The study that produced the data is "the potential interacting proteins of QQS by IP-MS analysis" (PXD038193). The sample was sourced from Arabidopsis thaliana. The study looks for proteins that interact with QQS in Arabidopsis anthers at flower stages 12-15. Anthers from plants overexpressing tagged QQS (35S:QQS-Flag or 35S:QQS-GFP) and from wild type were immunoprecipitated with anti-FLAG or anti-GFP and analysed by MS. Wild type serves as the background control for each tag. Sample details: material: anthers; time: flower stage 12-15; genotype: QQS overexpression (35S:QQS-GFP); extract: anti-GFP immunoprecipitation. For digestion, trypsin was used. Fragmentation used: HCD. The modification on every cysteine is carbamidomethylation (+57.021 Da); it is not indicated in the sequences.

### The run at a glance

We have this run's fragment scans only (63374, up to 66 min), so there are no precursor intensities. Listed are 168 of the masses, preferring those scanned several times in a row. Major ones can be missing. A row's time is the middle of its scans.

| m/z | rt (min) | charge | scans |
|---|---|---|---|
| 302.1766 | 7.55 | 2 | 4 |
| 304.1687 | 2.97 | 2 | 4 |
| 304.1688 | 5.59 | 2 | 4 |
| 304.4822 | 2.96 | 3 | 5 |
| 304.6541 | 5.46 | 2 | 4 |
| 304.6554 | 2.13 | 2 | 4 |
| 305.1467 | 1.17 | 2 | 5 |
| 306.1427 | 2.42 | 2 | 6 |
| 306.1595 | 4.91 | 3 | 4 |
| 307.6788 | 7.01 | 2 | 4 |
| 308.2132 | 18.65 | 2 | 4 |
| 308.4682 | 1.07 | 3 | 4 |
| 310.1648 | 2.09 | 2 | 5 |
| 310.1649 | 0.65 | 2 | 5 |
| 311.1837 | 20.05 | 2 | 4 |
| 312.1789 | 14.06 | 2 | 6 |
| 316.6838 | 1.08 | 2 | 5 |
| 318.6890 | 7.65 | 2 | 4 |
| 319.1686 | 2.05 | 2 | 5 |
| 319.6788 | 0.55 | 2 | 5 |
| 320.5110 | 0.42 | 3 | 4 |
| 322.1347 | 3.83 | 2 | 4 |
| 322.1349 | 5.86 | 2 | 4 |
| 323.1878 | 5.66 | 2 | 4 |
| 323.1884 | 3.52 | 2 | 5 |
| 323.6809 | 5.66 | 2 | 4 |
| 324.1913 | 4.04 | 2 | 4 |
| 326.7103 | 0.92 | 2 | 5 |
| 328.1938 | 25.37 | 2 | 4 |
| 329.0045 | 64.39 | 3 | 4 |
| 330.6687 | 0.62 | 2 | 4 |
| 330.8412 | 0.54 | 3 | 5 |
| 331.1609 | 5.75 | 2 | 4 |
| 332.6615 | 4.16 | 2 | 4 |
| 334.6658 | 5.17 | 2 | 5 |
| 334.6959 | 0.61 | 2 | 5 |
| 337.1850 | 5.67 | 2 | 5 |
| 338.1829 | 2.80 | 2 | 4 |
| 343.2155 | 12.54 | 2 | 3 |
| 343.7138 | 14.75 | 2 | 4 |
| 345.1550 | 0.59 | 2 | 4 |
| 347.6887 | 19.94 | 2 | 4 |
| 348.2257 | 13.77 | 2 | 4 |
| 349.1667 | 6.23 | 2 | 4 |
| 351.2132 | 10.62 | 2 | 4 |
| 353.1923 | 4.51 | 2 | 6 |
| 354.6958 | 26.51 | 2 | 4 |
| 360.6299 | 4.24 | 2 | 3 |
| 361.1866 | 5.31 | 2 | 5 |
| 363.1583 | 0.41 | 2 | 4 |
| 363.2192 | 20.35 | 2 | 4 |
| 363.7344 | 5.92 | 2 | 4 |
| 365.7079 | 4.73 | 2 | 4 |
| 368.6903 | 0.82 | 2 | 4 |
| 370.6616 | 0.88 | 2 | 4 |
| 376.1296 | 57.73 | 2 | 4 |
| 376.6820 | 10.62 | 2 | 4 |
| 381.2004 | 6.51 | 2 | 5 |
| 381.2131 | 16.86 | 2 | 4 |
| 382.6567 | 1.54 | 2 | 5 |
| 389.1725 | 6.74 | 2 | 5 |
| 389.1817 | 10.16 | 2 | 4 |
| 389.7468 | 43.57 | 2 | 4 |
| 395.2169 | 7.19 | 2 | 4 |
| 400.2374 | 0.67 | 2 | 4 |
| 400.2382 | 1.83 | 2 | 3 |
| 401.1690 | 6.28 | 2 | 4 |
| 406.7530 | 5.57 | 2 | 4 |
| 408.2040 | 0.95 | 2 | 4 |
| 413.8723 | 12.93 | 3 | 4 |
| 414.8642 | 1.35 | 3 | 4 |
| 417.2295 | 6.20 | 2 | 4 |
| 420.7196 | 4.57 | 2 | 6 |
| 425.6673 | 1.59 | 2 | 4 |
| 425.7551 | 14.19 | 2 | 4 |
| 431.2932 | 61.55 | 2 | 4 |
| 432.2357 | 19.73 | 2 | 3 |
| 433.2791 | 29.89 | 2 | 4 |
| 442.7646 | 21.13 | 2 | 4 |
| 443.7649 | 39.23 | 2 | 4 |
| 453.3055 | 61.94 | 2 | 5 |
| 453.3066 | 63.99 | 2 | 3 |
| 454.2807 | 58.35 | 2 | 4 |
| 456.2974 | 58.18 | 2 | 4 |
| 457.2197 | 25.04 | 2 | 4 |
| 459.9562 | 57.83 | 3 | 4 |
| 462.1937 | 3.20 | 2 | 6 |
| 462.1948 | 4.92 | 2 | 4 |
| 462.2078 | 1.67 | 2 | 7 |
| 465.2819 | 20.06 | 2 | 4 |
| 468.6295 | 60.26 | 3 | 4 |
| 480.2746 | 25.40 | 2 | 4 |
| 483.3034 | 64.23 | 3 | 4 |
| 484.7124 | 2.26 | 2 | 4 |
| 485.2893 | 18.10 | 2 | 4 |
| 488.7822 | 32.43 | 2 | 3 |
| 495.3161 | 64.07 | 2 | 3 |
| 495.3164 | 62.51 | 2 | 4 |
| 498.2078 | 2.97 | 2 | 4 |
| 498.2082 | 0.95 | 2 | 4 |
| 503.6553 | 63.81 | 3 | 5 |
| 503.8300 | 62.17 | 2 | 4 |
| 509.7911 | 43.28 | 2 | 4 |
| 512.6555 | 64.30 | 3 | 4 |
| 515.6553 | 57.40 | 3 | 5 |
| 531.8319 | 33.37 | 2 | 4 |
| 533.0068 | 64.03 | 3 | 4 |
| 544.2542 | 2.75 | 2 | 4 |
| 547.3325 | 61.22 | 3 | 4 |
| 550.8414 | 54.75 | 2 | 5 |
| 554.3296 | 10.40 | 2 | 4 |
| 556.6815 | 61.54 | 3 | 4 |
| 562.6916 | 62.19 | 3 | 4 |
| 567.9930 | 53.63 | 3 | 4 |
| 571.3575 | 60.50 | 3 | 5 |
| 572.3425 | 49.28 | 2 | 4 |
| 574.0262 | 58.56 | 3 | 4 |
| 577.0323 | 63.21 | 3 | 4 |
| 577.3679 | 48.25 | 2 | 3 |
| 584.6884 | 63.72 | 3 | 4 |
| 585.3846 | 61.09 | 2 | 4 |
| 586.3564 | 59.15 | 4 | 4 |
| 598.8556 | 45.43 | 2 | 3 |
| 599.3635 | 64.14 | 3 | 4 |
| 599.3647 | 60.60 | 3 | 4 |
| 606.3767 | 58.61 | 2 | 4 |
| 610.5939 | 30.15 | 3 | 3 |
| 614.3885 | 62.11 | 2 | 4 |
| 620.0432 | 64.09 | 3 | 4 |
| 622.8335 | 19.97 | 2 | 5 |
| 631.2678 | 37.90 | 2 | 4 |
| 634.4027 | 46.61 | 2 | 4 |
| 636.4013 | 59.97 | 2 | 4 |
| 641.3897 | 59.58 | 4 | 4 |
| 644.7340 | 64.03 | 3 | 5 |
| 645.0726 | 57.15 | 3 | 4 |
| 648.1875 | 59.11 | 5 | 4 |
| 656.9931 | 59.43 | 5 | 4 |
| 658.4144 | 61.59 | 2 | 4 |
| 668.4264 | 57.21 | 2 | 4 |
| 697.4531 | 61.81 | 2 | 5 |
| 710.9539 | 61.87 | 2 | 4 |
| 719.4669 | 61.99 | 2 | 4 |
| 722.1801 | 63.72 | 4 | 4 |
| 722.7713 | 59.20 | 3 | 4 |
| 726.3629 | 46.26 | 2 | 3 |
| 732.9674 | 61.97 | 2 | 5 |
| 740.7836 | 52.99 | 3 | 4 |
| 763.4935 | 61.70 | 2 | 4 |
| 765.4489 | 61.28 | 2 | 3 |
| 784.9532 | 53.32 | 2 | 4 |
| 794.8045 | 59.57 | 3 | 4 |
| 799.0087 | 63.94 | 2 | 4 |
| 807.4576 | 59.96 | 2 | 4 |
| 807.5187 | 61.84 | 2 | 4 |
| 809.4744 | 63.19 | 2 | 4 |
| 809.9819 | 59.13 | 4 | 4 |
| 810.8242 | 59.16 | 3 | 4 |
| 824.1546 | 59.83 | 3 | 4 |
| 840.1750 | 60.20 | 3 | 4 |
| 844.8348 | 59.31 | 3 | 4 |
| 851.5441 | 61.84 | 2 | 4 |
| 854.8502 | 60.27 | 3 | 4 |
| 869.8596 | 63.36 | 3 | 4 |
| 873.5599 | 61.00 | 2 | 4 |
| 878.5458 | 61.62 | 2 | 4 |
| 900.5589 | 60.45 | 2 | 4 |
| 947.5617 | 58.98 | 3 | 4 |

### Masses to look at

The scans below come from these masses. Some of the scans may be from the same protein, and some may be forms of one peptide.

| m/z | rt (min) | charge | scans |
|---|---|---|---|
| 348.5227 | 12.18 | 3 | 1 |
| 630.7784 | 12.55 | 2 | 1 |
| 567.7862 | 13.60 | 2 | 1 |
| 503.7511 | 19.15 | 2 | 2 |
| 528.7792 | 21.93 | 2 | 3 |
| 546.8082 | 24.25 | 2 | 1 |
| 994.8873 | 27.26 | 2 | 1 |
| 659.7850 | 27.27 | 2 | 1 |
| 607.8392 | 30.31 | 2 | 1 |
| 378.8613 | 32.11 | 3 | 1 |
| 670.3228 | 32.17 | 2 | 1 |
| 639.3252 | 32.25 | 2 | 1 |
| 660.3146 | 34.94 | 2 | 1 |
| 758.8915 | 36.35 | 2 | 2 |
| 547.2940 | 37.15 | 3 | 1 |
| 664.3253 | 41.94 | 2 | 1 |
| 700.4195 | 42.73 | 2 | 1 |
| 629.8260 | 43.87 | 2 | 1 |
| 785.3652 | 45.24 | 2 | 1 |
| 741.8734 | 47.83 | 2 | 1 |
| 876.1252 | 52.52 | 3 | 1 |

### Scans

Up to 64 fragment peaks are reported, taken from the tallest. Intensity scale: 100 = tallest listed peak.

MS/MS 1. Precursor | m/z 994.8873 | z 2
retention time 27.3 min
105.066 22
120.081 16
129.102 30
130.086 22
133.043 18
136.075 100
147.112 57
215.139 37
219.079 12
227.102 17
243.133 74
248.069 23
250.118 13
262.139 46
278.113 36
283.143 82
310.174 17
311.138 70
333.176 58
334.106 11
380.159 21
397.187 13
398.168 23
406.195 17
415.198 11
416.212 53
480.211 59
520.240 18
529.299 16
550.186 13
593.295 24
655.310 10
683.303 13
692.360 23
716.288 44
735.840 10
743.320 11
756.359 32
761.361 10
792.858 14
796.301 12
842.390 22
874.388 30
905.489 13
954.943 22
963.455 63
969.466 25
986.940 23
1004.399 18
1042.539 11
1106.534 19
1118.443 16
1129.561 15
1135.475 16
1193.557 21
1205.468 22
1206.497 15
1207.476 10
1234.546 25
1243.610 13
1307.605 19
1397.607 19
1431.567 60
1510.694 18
Match: YFSCPESNTCCCLYK - 99%
From: Probable cysteine protease RD21B (RD21B, Q9FMH8)
What each peak is:
  147.112 y(1)
  310.174 y(2)
  743.320 y(5)
  1004.399 y(7)
  1118.443 y(8)
  1205.468 y(9)
  1431.567 y(11)
  716.288 y(11) 2+
  796.301 y(12) 2+
  311.138 b(2)
  398.168 b(3)
  129.102 y(1)-H2O
  130.086 y(1)-NH3
  380.159 b(3)-H2O
  283.143 a(2)
  120.081 immonium F
  133.043 immonium C(cam)
  136.075 immonium Y
Probable co-eluting peptide: LEYNYNSHNVYIM[Oxidation]ADK (2+, m/z 995.45): b(2) 243.133, y(2) 262.139, y(3) 333.176, b(3) 406.195, y(4) 480.211, b(4) 520.240, y(5) 593.295, b(5) 683.303, y(6) 756.359, y(8) 969.466, y(9) 1106.534, b(9) 1135.475, y(10) 1193.557, b(10) 1234.546, y(11) 1307.605, b(11) 1397.607, b(12) 1510.694

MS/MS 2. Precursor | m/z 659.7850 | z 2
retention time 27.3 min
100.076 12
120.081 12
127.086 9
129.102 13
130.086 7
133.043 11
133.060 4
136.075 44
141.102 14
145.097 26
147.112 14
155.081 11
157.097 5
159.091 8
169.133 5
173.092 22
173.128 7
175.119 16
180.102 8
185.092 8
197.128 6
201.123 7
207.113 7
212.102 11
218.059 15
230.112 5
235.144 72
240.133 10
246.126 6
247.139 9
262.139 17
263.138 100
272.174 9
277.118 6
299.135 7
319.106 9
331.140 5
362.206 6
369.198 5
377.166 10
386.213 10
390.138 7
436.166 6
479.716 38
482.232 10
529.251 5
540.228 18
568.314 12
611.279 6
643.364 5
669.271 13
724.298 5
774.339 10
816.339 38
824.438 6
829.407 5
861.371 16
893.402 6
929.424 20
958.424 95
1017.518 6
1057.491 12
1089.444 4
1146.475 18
Match: unidentified
Several fragments fit a peptide of similar m/z: VYVPSYESYGR (2+, m/z 660.32): y(1) 175.119, b(2) 263.138, b(3) 362.206, y(4) 482.232, y(5) 611.279, y(6) 774.339, y(7) 861.371, y(8) 958.424, y(9) 1057.491

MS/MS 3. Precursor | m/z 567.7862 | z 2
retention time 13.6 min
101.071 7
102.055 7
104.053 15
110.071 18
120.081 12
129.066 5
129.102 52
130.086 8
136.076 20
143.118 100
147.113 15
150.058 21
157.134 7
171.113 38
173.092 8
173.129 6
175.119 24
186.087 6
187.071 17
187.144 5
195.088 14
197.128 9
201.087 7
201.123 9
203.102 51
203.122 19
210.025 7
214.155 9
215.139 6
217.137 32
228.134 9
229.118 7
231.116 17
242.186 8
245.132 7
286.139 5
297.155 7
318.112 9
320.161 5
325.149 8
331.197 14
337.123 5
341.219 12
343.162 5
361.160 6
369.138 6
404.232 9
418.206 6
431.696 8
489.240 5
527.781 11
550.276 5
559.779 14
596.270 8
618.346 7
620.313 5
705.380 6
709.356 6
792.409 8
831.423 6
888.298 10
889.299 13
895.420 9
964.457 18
Match: GLGDSSSSLKPS - 99%
From: Probable alpha,alpha-trehalose-phosphate synthase [UDP-forming] 8 (TPS8, Q0WUI9)
What each peak is:
  203.102 y(2)
  331.197 y(3)
  618.346 y(6)
  705.380 y(7)
  792.409 y(8)
  964.457 y(10)
  171.113 b(2)
  228.134 b(3)
  343.162 b(4)
  325.149 b(4)-H2O
  143.118 a(2)
  286.139 LGD internal

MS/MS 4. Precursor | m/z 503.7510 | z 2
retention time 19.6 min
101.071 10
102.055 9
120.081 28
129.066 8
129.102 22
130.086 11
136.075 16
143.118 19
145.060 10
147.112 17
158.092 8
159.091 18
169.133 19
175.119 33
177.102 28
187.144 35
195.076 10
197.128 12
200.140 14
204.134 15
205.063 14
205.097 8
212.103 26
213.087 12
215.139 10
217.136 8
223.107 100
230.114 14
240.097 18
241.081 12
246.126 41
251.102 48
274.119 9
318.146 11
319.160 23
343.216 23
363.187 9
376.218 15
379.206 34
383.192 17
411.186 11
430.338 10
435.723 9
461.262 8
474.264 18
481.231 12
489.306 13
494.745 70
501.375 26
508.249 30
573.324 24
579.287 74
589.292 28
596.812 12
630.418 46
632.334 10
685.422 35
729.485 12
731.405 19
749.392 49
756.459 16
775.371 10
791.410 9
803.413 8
Match: QEGLAEGFR - 99%
From: Adenylylsulfatase HINT1 (HINT1, Q8GUN2)
What each peak is:
  175.119 y(1)
  379.206 y(3)
  508.249 y(4)
  579.287 y(5)
  749.392 y(7)
  158.092 y(1)-NH3
  240.097 b(2)-H2O
  241.081 b(2)-NH3
  411.186 b(4)-NH3
  101.071 a(1)
  230.114 a(2)
  494.745 precursor-H2O 2+
  102.055 immonium E
  120.081 immonium F

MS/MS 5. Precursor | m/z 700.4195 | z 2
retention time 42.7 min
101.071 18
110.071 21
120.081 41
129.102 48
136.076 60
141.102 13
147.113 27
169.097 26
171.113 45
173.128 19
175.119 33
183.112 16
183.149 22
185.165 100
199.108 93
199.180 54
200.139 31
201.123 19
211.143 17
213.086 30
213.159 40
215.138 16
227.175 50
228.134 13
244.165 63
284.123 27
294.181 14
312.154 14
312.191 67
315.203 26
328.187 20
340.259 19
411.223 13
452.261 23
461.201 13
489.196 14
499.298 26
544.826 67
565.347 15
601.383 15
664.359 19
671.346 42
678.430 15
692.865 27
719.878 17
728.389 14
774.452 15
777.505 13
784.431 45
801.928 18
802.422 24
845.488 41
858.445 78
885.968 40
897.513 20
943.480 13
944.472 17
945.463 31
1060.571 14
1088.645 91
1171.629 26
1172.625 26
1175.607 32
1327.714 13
Match: TPLPDVVIIHAPK - 99%
From: Small ribosomal subunit protein uS3z (RPS3A, Q9SIP7)
What each peak is:
  147.113 y(1)
  244.165 y(2)
  315.203 y(3)
  452.261 y(4)
  565.347 y(5)
  678.430 y(6)
  777.505 y(7)
  1088.645 y(10)
  544.826 y(10) 2+
  199.108 b(2)
  312.191 b(3)
  129.102 y(1)-H2O
  294.181 b(3)-H2O
  171.113 a(2)
  312.154 PDV internal
  411.223 PDVV internal
  110.071 immonium H

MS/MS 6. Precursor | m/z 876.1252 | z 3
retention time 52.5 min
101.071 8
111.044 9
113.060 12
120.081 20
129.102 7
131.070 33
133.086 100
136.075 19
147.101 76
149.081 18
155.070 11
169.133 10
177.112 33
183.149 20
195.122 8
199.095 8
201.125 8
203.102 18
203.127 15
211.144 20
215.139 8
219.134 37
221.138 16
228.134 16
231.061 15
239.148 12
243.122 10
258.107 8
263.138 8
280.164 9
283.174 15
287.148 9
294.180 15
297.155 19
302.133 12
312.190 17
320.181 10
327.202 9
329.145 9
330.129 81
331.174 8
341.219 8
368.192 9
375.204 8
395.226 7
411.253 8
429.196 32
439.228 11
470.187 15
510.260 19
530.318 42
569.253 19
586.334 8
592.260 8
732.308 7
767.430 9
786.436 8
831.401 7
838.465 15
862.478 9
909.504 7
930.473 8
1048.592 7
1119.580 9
Match: DDVVYSAPAQAAAPVTLVQEAPLTTV - 90%
From: Small ribosomal subunit protein uS3z (RPS3A, Q9SIP7)
What each peak is:
  219.134 y(2)
  320.181 y(3)
  530.318 y(5)
  231.061 b(2)
  330.129 b(3)
  429.196 b(4)
  592.260 b(5)
  201.125 y(2)-H2O
  302.133 a(3)
  294.180 PLT-H2O internal
  297.155 PAQ internal
  312.190 PLT internal
  329.145 QEA internal
  341.219 LVQ internal
  368.192 APAQ internal
  439.228 PAQAA internal
  101.071 immonium Q
  136.075 immonium Y

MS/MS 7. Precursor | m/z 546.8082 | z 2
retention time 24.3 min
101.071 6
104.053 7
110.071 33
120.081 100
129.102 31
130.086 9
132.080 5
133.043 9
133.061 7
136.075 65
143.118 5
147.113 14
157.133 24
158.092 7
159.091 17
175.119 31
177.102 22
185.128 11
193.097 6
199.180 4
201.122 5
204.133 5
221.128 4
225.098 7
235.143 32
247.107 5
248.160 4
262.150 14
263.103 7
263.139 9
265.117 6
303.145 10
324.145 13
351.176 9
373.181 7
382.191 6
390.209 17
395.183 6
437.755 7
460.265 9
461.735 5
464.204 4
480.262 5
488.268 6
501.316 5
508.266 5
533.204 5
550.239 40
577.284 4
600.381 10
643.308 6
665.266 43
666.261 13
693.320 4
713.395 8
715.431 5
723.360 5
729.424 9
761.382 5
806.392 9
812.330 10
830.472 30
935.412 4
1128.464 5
Match: VYTEVNVIR - 99%
From: Casein kinase II subunit alpha-1 (CKA1, Q08467)
What each peak is:
  175.119 y(1)
  501.316 y(4)
  600.381 y(5)
  729.424 y(6)
  830.472 y(7)
  263.139 b(2)
  158.092 y(1)-NH3
  488.268 y(8)-H2O 2+
  235.143 a(2)
  136.075 immonium Y

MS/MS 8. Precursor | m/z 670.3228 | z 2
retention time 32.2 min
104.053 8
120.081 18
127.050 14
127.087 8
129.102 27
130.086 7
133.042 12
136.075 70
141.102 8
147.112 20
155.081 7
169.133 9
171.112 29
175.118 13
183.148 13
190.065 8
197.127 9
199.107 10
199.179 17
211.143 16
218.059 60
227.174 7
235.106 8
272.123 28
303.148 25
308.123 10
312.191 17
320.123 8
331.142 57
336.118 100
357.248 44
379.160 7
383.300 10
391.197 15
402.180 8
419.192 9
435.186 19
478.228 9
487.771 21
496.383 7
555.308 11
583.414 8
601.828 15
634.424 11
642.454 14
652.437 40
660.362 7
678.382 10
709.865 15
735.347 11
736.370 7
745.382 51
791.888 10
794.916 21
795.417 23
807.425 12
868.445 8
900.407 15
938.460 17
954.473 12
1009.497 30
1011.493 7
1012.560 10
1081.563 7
Match: CGIAMEASYPIK - 95%
From: Probable cysteine protease RD21B (RD21B, Q9FMH8) (or a close relative)
What each peak is:
  147.112 y(1)
  357.248 y(3)
  678.382 y(6)
  807.425 y(7)
  938.460 y(8)
  1009.497 y(9)
  218.059 b(2)
  331.142 b(3)
  402.180 b(4)
  129.102 y(1)-H2O
  130.086 y(1)-NH3
  660.362 y(6)-H2O
  133.042 a(1)
  190.065 a(2)
  303.148 a(3)
  419.192 ASYP internal
  104.053 immonium M
  136.075 immonium Y

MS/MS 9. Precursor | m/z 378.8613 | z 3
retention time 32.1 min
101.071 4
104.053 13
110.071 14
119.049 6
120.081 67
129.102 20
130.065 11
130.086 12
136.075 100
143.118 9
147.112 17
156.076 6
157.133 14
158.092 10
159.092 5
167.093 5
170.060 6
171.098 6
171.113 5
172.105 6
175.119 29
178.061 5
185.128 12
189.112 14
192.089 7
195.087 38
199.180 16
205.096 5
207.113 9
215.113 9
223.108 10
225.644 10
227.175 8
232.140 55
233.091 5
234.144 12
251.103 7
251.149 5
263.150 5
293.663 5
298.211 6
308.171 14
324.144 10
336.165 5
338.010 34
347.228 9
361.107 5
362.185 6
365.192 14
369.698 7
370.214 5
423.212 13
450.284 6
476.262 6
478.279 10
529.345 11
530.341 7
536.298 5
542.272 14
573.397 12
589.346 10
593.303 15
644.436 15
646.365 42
Match: GHIGLDYFGR - 99%
From: Probable alpha,alpha-trehalose-phosphate synthase [UDP-forming] 8 (TPS8, Q0WUI9) (or a close relative)
What each peak is:
  175.119 y(1)
  232.140 y(2)
  542.272 y(4)
  195.087 b(2)
  308.171 b(3)
  365.192 b(4)
  478.279 b(5)
  593.303 b(6)
  158.092 y(1)-NH3
  215.113 y(2)-NH3
  362.185 y(3)-NH3
  167.093 a(2)
  450.284 a(5)
  143.118 IG-CO internal
  171.113 IG internal
  205.096 FG internal
  251.149 HI internal
  110.071 immonium H
  120.081 immonium F
  136.075 immonium Y

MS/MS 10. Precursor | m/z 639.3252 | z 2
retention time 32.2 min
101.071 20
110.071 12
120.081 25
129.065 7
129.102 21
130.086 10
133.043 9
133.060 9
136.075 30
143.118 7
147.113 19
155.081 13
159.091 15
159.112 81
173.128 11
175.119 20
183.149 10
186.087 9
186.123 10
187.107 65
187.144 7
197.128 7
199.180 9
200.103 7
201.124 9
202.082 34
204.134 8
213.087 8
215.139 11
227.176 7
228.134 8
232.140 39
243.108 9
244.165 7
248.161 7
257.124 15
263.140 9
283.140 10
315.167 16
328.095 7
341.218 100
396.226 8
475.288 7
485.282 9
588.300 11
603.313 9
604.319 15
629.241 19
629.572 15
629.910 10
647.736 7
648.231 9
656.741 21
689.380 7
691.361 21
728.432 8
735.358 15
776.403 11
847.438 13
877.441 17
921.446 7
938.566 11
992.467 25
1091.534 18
Match: SVVDWSEGGLTK - 99%
From: anthranilate synthase (AT9943_LOCUS22459, A0A7G2FH36)
What each peak is:
  147.113 y(1)
  248.161 y(2)
  475.288 y(5)
  691.361 y(7)
  877.441 y(8)
  992.467 y(9)
  1091.534 y(10)
  187.107 b(2)
  129.102 y(1)-H2O
  130.086 y(1)-NH3
  159.112 a(2)
  228.134 GGL internal
  159.091 immonium W

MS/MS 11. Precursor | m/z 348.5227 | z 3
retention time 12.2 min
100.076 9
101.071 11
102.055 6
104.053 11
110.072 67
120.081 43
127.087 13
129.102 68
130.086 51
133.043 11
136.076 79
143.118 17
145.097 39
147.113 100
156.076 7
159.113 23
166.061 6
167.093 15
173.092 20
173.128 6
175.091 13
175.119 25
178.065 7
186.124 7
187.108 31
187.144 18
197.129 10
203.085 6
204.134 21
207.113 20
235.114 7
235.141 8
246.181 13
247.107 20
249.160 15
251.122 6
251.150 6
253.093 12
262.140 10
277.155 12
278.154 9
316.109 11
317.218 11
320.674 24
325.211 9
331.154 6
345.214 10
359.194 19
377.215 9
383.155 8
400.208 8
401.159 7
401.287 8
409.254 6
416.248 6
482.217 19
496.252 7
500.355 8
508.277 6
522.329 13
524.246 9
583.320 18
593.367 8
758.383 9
Match: ATLYVHPDK - 90%
From: J domain-containing protein (At1g21660, A0A178W8I1)
What each peak is:
  147.113 y(1)
  262.140 y(2)
  359.194 y(3)
  496.252 y(4)
  758.383 y(6)
  173.092 b(2)
  129.102 y(1)-H2O
  130.086 y(1)-NH3
  145.097 a(2)
  110.072 immonium H
  136.076 immonium Y

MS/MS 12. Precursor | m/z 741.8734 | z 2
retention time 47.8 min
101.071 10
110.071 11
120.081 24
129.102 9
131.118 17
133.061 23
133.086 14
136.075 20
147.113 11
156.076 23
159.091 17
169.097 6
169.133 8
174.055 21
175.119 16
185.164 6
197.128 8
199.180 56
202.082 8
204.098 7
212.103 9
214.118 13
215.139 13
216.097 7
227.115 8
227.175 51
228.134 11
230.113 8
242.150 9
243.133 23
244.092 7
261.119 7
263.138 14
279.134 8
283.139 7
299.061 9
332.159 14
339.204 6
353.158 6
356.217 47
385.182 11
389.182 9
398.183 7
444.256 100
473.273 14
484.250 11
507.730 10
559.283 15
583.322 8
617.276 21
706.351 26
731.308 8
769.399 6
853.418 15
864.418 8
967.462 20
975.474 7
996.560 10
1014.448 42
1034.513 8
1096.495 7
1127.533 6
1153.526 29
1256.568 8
Match: IIELPWNPDEEK - 90%
From: E3 ubiquitin-protein ligase HOS1 (HOS1, Q84JU6)
What each peak is:
  147.113 y(1)
  617.276 y(5)
  731.308 y(6)
  1014.448 y(8)
  507.730 y(8) 2+
  1127.533 y(9)
  1256.568 y(10)
  227.175 b(2)
  356.217 b(3)
  129.102 y(1)-H2O
  199.180 a(2)
  398.183 PWN internal
  159.091 immonium W

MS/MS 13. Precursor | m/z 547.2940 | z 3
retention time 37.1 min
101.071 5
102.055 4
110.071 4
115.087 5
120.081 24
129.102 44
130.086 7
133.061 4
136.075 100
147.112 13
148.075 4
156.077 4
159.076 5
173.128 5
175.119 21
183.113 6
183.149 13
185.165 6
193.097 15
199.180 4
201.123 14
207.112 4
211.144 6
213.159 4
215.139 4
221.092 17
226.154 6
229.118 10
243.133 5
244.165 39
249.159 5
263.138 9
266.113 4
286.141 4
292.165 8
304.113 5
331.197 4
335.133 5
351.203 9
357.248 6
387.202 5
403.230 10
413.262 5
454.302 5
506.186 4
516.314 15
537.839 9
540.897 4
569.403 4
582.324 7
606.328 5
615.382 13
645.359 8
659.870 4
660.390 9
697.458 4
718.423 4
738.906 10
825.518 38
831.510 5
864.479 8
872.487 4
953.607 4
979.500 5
Match: YGTSDYKPIVLIDR - 99%
From: Probable alpha,alpha-trehalose-phosphate synthase [UDP-forming] 8 (TPS8, Q0WUI9)
What each peak is:
  175.119 y(1)
  403.230 y(3)
  516.314 y(4)
  615.382 y(5)
  825.518 y(7)
  413.262 y(7) 2+
  953.607 y(8)
  659.870 y(11) 2+
  738.906 y(13) 2+
  221.092 b(2)
  506.186 b(5)-H2O
  193.097 a(2)
  304.113 TSD internal
  136.075 immonium Y

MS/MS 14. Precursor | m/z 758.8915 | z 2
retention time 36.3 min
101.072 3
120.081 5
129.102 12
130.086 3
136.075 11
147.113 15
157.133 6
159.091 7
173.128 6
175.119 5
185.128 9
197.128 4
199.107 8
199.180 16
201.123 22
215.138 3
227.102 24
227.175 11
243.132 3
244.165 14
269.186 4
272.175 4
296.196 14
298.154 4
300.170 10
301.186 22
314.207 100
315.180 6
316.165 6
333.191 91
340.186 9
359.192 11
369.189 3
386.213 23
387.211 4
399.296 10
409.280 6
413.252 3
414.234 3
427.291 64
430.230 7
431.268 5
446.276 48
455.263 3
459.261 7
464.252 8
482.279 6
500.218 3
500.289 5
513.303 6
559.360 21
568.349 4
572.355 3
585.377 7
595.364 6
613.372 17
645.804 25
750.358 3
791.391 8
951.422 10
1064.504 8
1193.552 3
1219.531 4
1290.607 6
Match: ILPEICGPETYPK - 99%
From: E3 ubiquitin-protein ligase HOS1 (HOS1, Q84JU6)
What each peak is:
  147.113 y(1)
  244.165 y(2)
  791.391 y(7)
  951.422 y(8)
  1064.504 y(9)
  1193.552 y(10)
  1290.607 y(11)
  645.804 y(11) 2+
  227.175 b(2)
  129.102 y(1)-H2O
  130.086 y(1)-NH3
  199.180 a(2)
  136.075 immonium Y

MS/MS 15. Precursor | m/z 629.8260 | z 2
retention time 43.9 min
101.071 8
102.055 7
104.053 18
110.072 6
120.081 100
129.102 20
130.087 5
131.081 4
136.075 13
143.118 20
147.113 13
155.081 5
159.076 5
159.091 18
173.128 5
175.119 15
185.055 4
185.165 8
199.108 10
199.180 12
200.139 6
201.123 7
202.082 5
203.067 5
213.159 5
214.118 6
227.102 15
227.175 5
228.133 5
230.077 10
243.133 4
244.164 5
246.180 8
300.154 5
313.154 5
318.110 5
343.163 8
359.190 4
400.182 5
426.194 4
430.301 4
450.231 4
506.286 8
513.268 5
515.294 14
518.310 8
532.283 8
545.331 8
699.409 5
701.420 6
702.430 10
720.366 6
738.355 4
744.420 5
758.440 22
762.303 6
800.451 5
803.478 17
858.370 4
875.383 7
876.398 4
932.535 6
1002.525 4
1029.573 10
Match: DNPETALMVLR - 99%
From: E3 ubiquitin-protein ligase HOS1 (HOS1, Q84JU6)
What each peak is:
  175.119 y(1)
  518.310 y(4)
  702.430 y(6)
  803.478 y(7)
  1029.573 y(9)
  515.294 y(9) 2+
  230.077 b(2)
  506.286 y(9)-H2O 2+
  202.082 a(2)
  102.055 immonium E
  104.053 immonium M

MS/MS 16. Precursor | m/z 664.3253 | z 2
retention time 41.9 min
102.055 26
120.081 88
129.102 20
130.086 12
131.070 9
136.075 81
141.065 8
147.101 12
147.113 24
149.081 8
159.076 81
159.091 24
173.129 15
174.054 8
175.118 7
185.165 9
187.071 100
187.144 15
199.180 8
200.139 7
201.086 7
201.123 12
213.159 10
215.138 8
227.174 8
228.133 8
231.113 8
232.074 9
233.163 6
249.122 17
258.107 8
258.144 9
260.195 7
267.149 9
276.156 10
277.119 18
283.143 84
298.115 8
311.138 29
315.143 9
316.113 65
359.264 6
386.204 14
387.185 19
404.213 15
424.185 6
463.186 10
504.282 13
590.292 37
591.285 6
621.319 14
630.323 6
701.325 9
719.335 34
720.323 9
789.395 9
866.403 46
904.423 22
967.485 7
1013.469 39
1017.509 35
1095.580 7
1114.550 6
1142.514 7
Match: YFLDDEADVLK - 99%
From: Probable alpha,alpha-trehalose-phosphate synthase [UDP-forming] 8 (TPS8, Q0WUI9)
What each peak is:
  147.113 y(1)
  260.195 y(2)
  359.264 y(3)
  789.395 y(7)
  904.423 y(8)
  1017.509 y(9)
  311.138 b(2)
  129.102 y(1)-H2O
  130.086 y(1)-NH3
  283.143 a(2)
  102.055 immonium E
  120.081 immonium F
  136.075 immonium Y
Probable co-eluting peptide: DAEFFEWQEK (2+, m/z 664.79): b(2) 187.071, y(2) 276.156, b(3) 316.113, y(3) 404.213, y(4) 590.292, y(5) 719.335, y(6) 866.403, y(7) 1013.469, y(8) 1142.514

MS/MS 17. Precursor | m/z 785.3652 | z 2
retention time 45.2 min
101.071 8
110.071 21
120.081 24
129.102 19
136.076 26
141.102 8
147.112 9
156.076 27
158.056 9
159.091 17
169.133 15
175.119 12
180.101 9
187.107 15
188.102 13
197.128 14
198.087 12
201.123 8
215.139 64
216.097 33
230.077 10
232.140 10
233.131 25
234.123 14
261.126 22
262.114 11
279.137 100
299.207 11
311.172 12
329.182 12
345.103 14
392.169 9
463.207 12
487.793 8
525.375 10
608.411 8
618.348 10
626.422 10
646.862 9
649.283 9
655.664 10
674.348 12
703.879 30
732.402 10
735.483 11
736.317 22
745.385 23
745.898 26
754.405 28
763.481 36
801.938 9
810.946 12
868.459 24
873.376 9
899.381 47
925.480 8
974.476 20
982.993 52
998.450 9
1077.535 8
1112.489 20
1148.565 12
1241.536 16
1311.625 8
Match: NTLENVYSWACGR - 90%
From: SIT4 phosphatase-associated family protein (At1g30470, F4I6B2)
What each peak is:
  175.119 y(1)
  232.140 y(2)
  392.169 y(3)
  463.207 y(4)
  649.283 y(5)
  736.317 y(6)
  899.381 y(7)
  998.450 y(8)
  1112.489 y(9)
  1241.536 y(10)
  216.097 b(2)
  329.182 b(3)
  198.087 b(2)-H2O
  311.172 b(3)-H2O
  188.102 a(2)
  136.076 immonium Y
  159.091 immonium W

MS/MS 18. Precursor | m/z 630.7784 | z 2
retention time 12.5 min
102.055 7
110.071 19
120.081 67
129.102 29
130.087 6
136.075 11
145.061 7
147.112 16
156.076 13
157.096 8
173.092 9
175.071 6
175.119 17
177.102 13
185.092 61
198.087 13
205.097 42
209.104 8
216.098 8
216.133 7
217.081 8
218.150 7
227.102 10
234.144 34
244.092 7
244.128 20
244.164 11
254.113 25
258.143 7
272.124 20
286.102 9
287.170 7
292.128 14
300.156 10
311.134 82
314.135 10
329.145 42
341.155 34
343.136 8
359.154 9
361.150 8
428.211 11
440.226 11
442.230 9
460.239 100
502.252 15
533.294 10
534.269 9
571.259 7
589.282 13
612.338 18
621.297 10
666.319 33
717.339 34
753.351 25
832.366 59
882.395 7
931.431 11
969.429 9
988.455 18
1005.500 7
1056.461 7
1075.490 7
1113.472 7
Match: FGSSESPEVHAN - 99%
From: SIT4 phosphatase-associated family protein (At1g30470, F4I6B2)
What each peak is:
  341.155 y(3)
  440.226 y(4)
  666.319 y(6)
  753.351 y(7)
  882.395 y(8)
  969.429 y(9)
  1056.461 y(10)
  1113.472 y(11)
  205.097 b(2)
  292.128 b(3)
  361.150 b(4)-H2O
  177.102 a(2)
  314.135 ESP internal
  534.269 PEVHA internal
  102.055 immonium E
  110.071 immonium H
  120.081 immonium F

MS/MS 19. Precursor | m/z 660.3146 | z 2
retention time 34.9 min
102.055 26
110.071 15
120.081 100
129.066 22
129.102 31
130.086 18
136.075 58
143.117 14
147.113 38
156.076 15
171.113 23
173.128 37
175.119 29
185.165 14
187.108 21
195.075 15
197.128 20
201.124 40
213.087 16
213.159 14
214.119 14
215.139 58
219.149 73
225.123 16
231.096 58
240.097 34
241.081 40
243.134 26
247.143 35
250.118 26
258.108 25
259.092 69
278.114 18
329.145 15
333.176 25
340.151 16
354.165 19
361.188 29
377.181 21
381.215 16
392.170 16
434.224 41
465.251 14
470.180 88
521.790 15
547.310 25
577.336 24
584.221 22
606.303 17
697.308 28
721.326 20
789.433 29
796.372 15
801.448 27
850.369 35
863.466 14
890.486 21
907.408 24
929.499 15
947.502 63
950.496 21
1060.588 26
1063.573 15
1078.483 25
Match: FVNYVLNPCGH - 99%
From: E3 ubiquitin-protein ligase HOS1 (HOS1, Q84JU6)
What each peak is:
  156.076 y(1)
  470.180 y(4)
  584.221 y(5)
  697.308 y(6)
  796.372 y(7)
  247.143 b(2)
  361.188 b(3)
  947.502 b(8)
  929.499 b(8)-H2O
  219.149 a(2)
  377.181 VNY internal
  110.071 immonium H
  120.081 immonium F
  136.075 immonium Y

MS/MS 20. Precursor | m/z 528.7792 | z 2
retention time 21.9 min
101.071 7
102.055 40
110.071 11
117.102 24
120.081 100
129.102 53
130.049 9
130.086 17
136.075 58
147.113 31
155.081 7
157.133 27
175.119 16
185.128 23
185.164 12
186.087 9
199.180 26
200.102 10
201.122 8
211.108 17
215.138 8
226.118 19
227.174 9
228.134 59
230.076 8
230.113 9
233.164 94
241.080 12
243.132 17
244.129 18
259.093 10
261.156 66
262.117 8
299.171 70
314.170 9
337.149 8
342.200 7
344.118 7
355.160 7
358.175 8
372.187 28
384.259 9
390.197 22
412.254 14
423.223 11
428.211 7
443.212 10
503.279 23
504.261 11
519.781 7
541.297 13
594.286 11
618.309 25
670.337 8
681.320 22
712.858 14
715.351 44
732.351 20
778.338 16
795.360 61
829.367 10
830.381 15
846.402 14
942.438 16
Match: ILDPNPMTR - 90%
From: CBL-interacting serine/threonine-protein kinase 26 (CIPK26, Q84VQ3) (or a close relative)
What each peak is:
  175.119 y(1)
  504.261 y(4)
  618.309 y(5)
  715.351 y(6)
  358.175 y(6) 2+
  830.381 y(7)
  227.174 b(2)
  342.200 b(3)
  199.180 a(2)
  519.781 precursor-H2O 2+

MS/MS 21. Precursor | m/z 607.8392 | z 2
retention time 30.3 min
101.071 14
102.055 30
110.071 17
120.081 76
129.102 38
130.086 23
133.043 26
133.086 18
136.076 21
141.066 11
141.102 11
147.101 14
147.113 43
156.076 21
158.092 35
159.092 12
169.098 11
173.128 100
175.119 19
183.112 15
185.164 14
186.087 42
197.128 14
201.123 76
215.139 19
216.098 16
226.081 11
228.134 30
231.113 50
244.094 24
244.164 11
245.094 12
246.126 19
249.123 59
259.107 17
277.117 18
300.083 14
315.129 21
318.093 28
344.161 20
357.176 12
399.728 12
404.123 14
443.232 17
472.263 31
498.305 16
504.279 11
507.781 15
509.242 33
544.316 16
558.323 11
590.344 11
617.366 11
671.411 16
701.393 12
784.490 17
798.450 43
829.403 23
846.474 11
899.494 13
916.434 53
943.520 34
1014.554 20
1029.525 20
Match: TVAPTQILSER - 99%
From: Actin-related protein 9 (ARP9, Q9LSW2)
What each peak is:
  175.119 y(1)
  504.279 y(4)
  617.366 y(5)
  846.474 y(7)
  943.520 y(8)
  472.263 y(8) 2+
  1014.554 y(9)
  507.781 y(9) 2+
  201.123 b(2)
  158.092 y(1)-NH3
  183.112 b(2)-H2O
  173.128 a(2)
  244.164 a(3)
  101.071 immonium Q
  102.055 immonium E
Probable co-eluting peptide: EFLNECLSSEDHTIK (3+, m/z 607.95): y(1) 147.113, b(2) 277.117, y(4) 498.305, y(7) 829.403, y(8) 916.434, y(9) 1029.525

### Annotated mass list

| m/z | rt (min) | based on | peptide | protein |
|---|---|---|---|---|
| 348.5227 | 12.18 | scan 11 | ATLYVHPDK | J domain-containing protein (A0A178W8I1) |
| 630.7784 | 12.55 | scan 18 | FGSSESPEVHAN | SIT4 phosphatase-associated family protein (F4I6B2) |
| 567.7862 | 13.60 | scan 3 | GLGDSSSSLKPS | TPS8 |
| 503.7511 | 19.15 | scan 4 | QEGLAEGFR | HINT1 |
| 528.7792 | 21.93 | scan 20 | ILDPNPMTR | CIPK26 (or a close relative) |
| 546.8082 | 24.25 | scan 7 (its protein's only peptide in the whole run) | VYTEVNVIR | CKA1 (rests on one peptide) |
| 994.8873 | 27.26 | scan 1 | YFSCPESNTCCCLYK | RD21B |
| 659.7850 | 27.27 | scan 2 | no label | - |
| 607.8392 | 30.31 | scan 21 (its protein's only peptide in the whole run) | TVAPTQILSER | ARP9 (rests on one peptide) |
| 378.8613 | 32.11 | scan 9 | GHIGLDYFGR | TPS8 (or a close relative) |
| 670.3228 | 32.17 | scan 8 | CGIAMEASYPIK | RD21B (or a close relative) |
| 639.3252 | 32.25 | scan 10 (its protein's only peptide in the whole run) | SVVDWSEGGLTK | anthranilate synthase (A0A7G2FH36) (rests on one peptide) |
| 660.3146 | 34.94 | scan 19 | FVNYVLNPCGH | HOS1 |
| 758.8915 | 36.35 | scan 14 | ILPEICGPETYPK | HOS1 |
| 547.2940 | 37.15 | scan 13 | YGTSDYKPIVLIDR | TPS8 |
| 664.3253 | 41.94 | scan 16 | YFLDDEADVLK | TPS8 |
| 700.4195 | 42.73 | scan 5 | TPLPDVVIIHAPK | RPS3A |
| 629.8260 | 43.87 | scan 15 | DNPETALMVLR | HOS1 |
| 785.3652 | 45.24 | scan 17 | NTLENVYSWACGR | SIT4 phosphatase-associated family protein (F4I6B2) |
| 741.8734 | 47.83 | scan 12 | IIELPWNPDEEK | HOS1 |
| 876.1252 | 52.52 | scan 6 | DDVVYSAPAQAAAPVTLVQEAPLTTV | RPS3A |

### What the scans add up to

- Scans 1 and 8: 2 peptides of Probable cysteine protease RD21B (RD21B, Q9FMH8). These scans cover residues 343-354 and 379-393 of its 463 residues. 1 of the peptides could also come from a close relative.
- Scans 3, 9, 13 and 16: 4 peptides of Probable alpha,alpha-trehalose-phosphate synthase [UDP-forming] 8 (TPS8, Q0WUI9). These scans cover residues 284-293, 402-415, 819-829 and 833-844 of its 856 residues. 1 of the peptides could also come from a close relative.
- Scans 5 and 6: 2 peptides of Small ribosomal subunit protein uS3z (RPS3A, Q9SIP7). These scans cover residues 202-240 of its 250 residues.
- Scans 12, 14, 15 and 19: 4 peptides of E3 ubiquitin-protein ligase HOS1 (HOS1, Q84JU6). These scans cover residues 65-75, 456-468, 477-487 and 576-587 of its 927 residues.
- Scans 17 and 18: 2 peptides of SIT4 phosphatase-associated family protein (At1g30470, F4I6B2). These scans cover residues 201-212 and 486-498 of its 811 residues.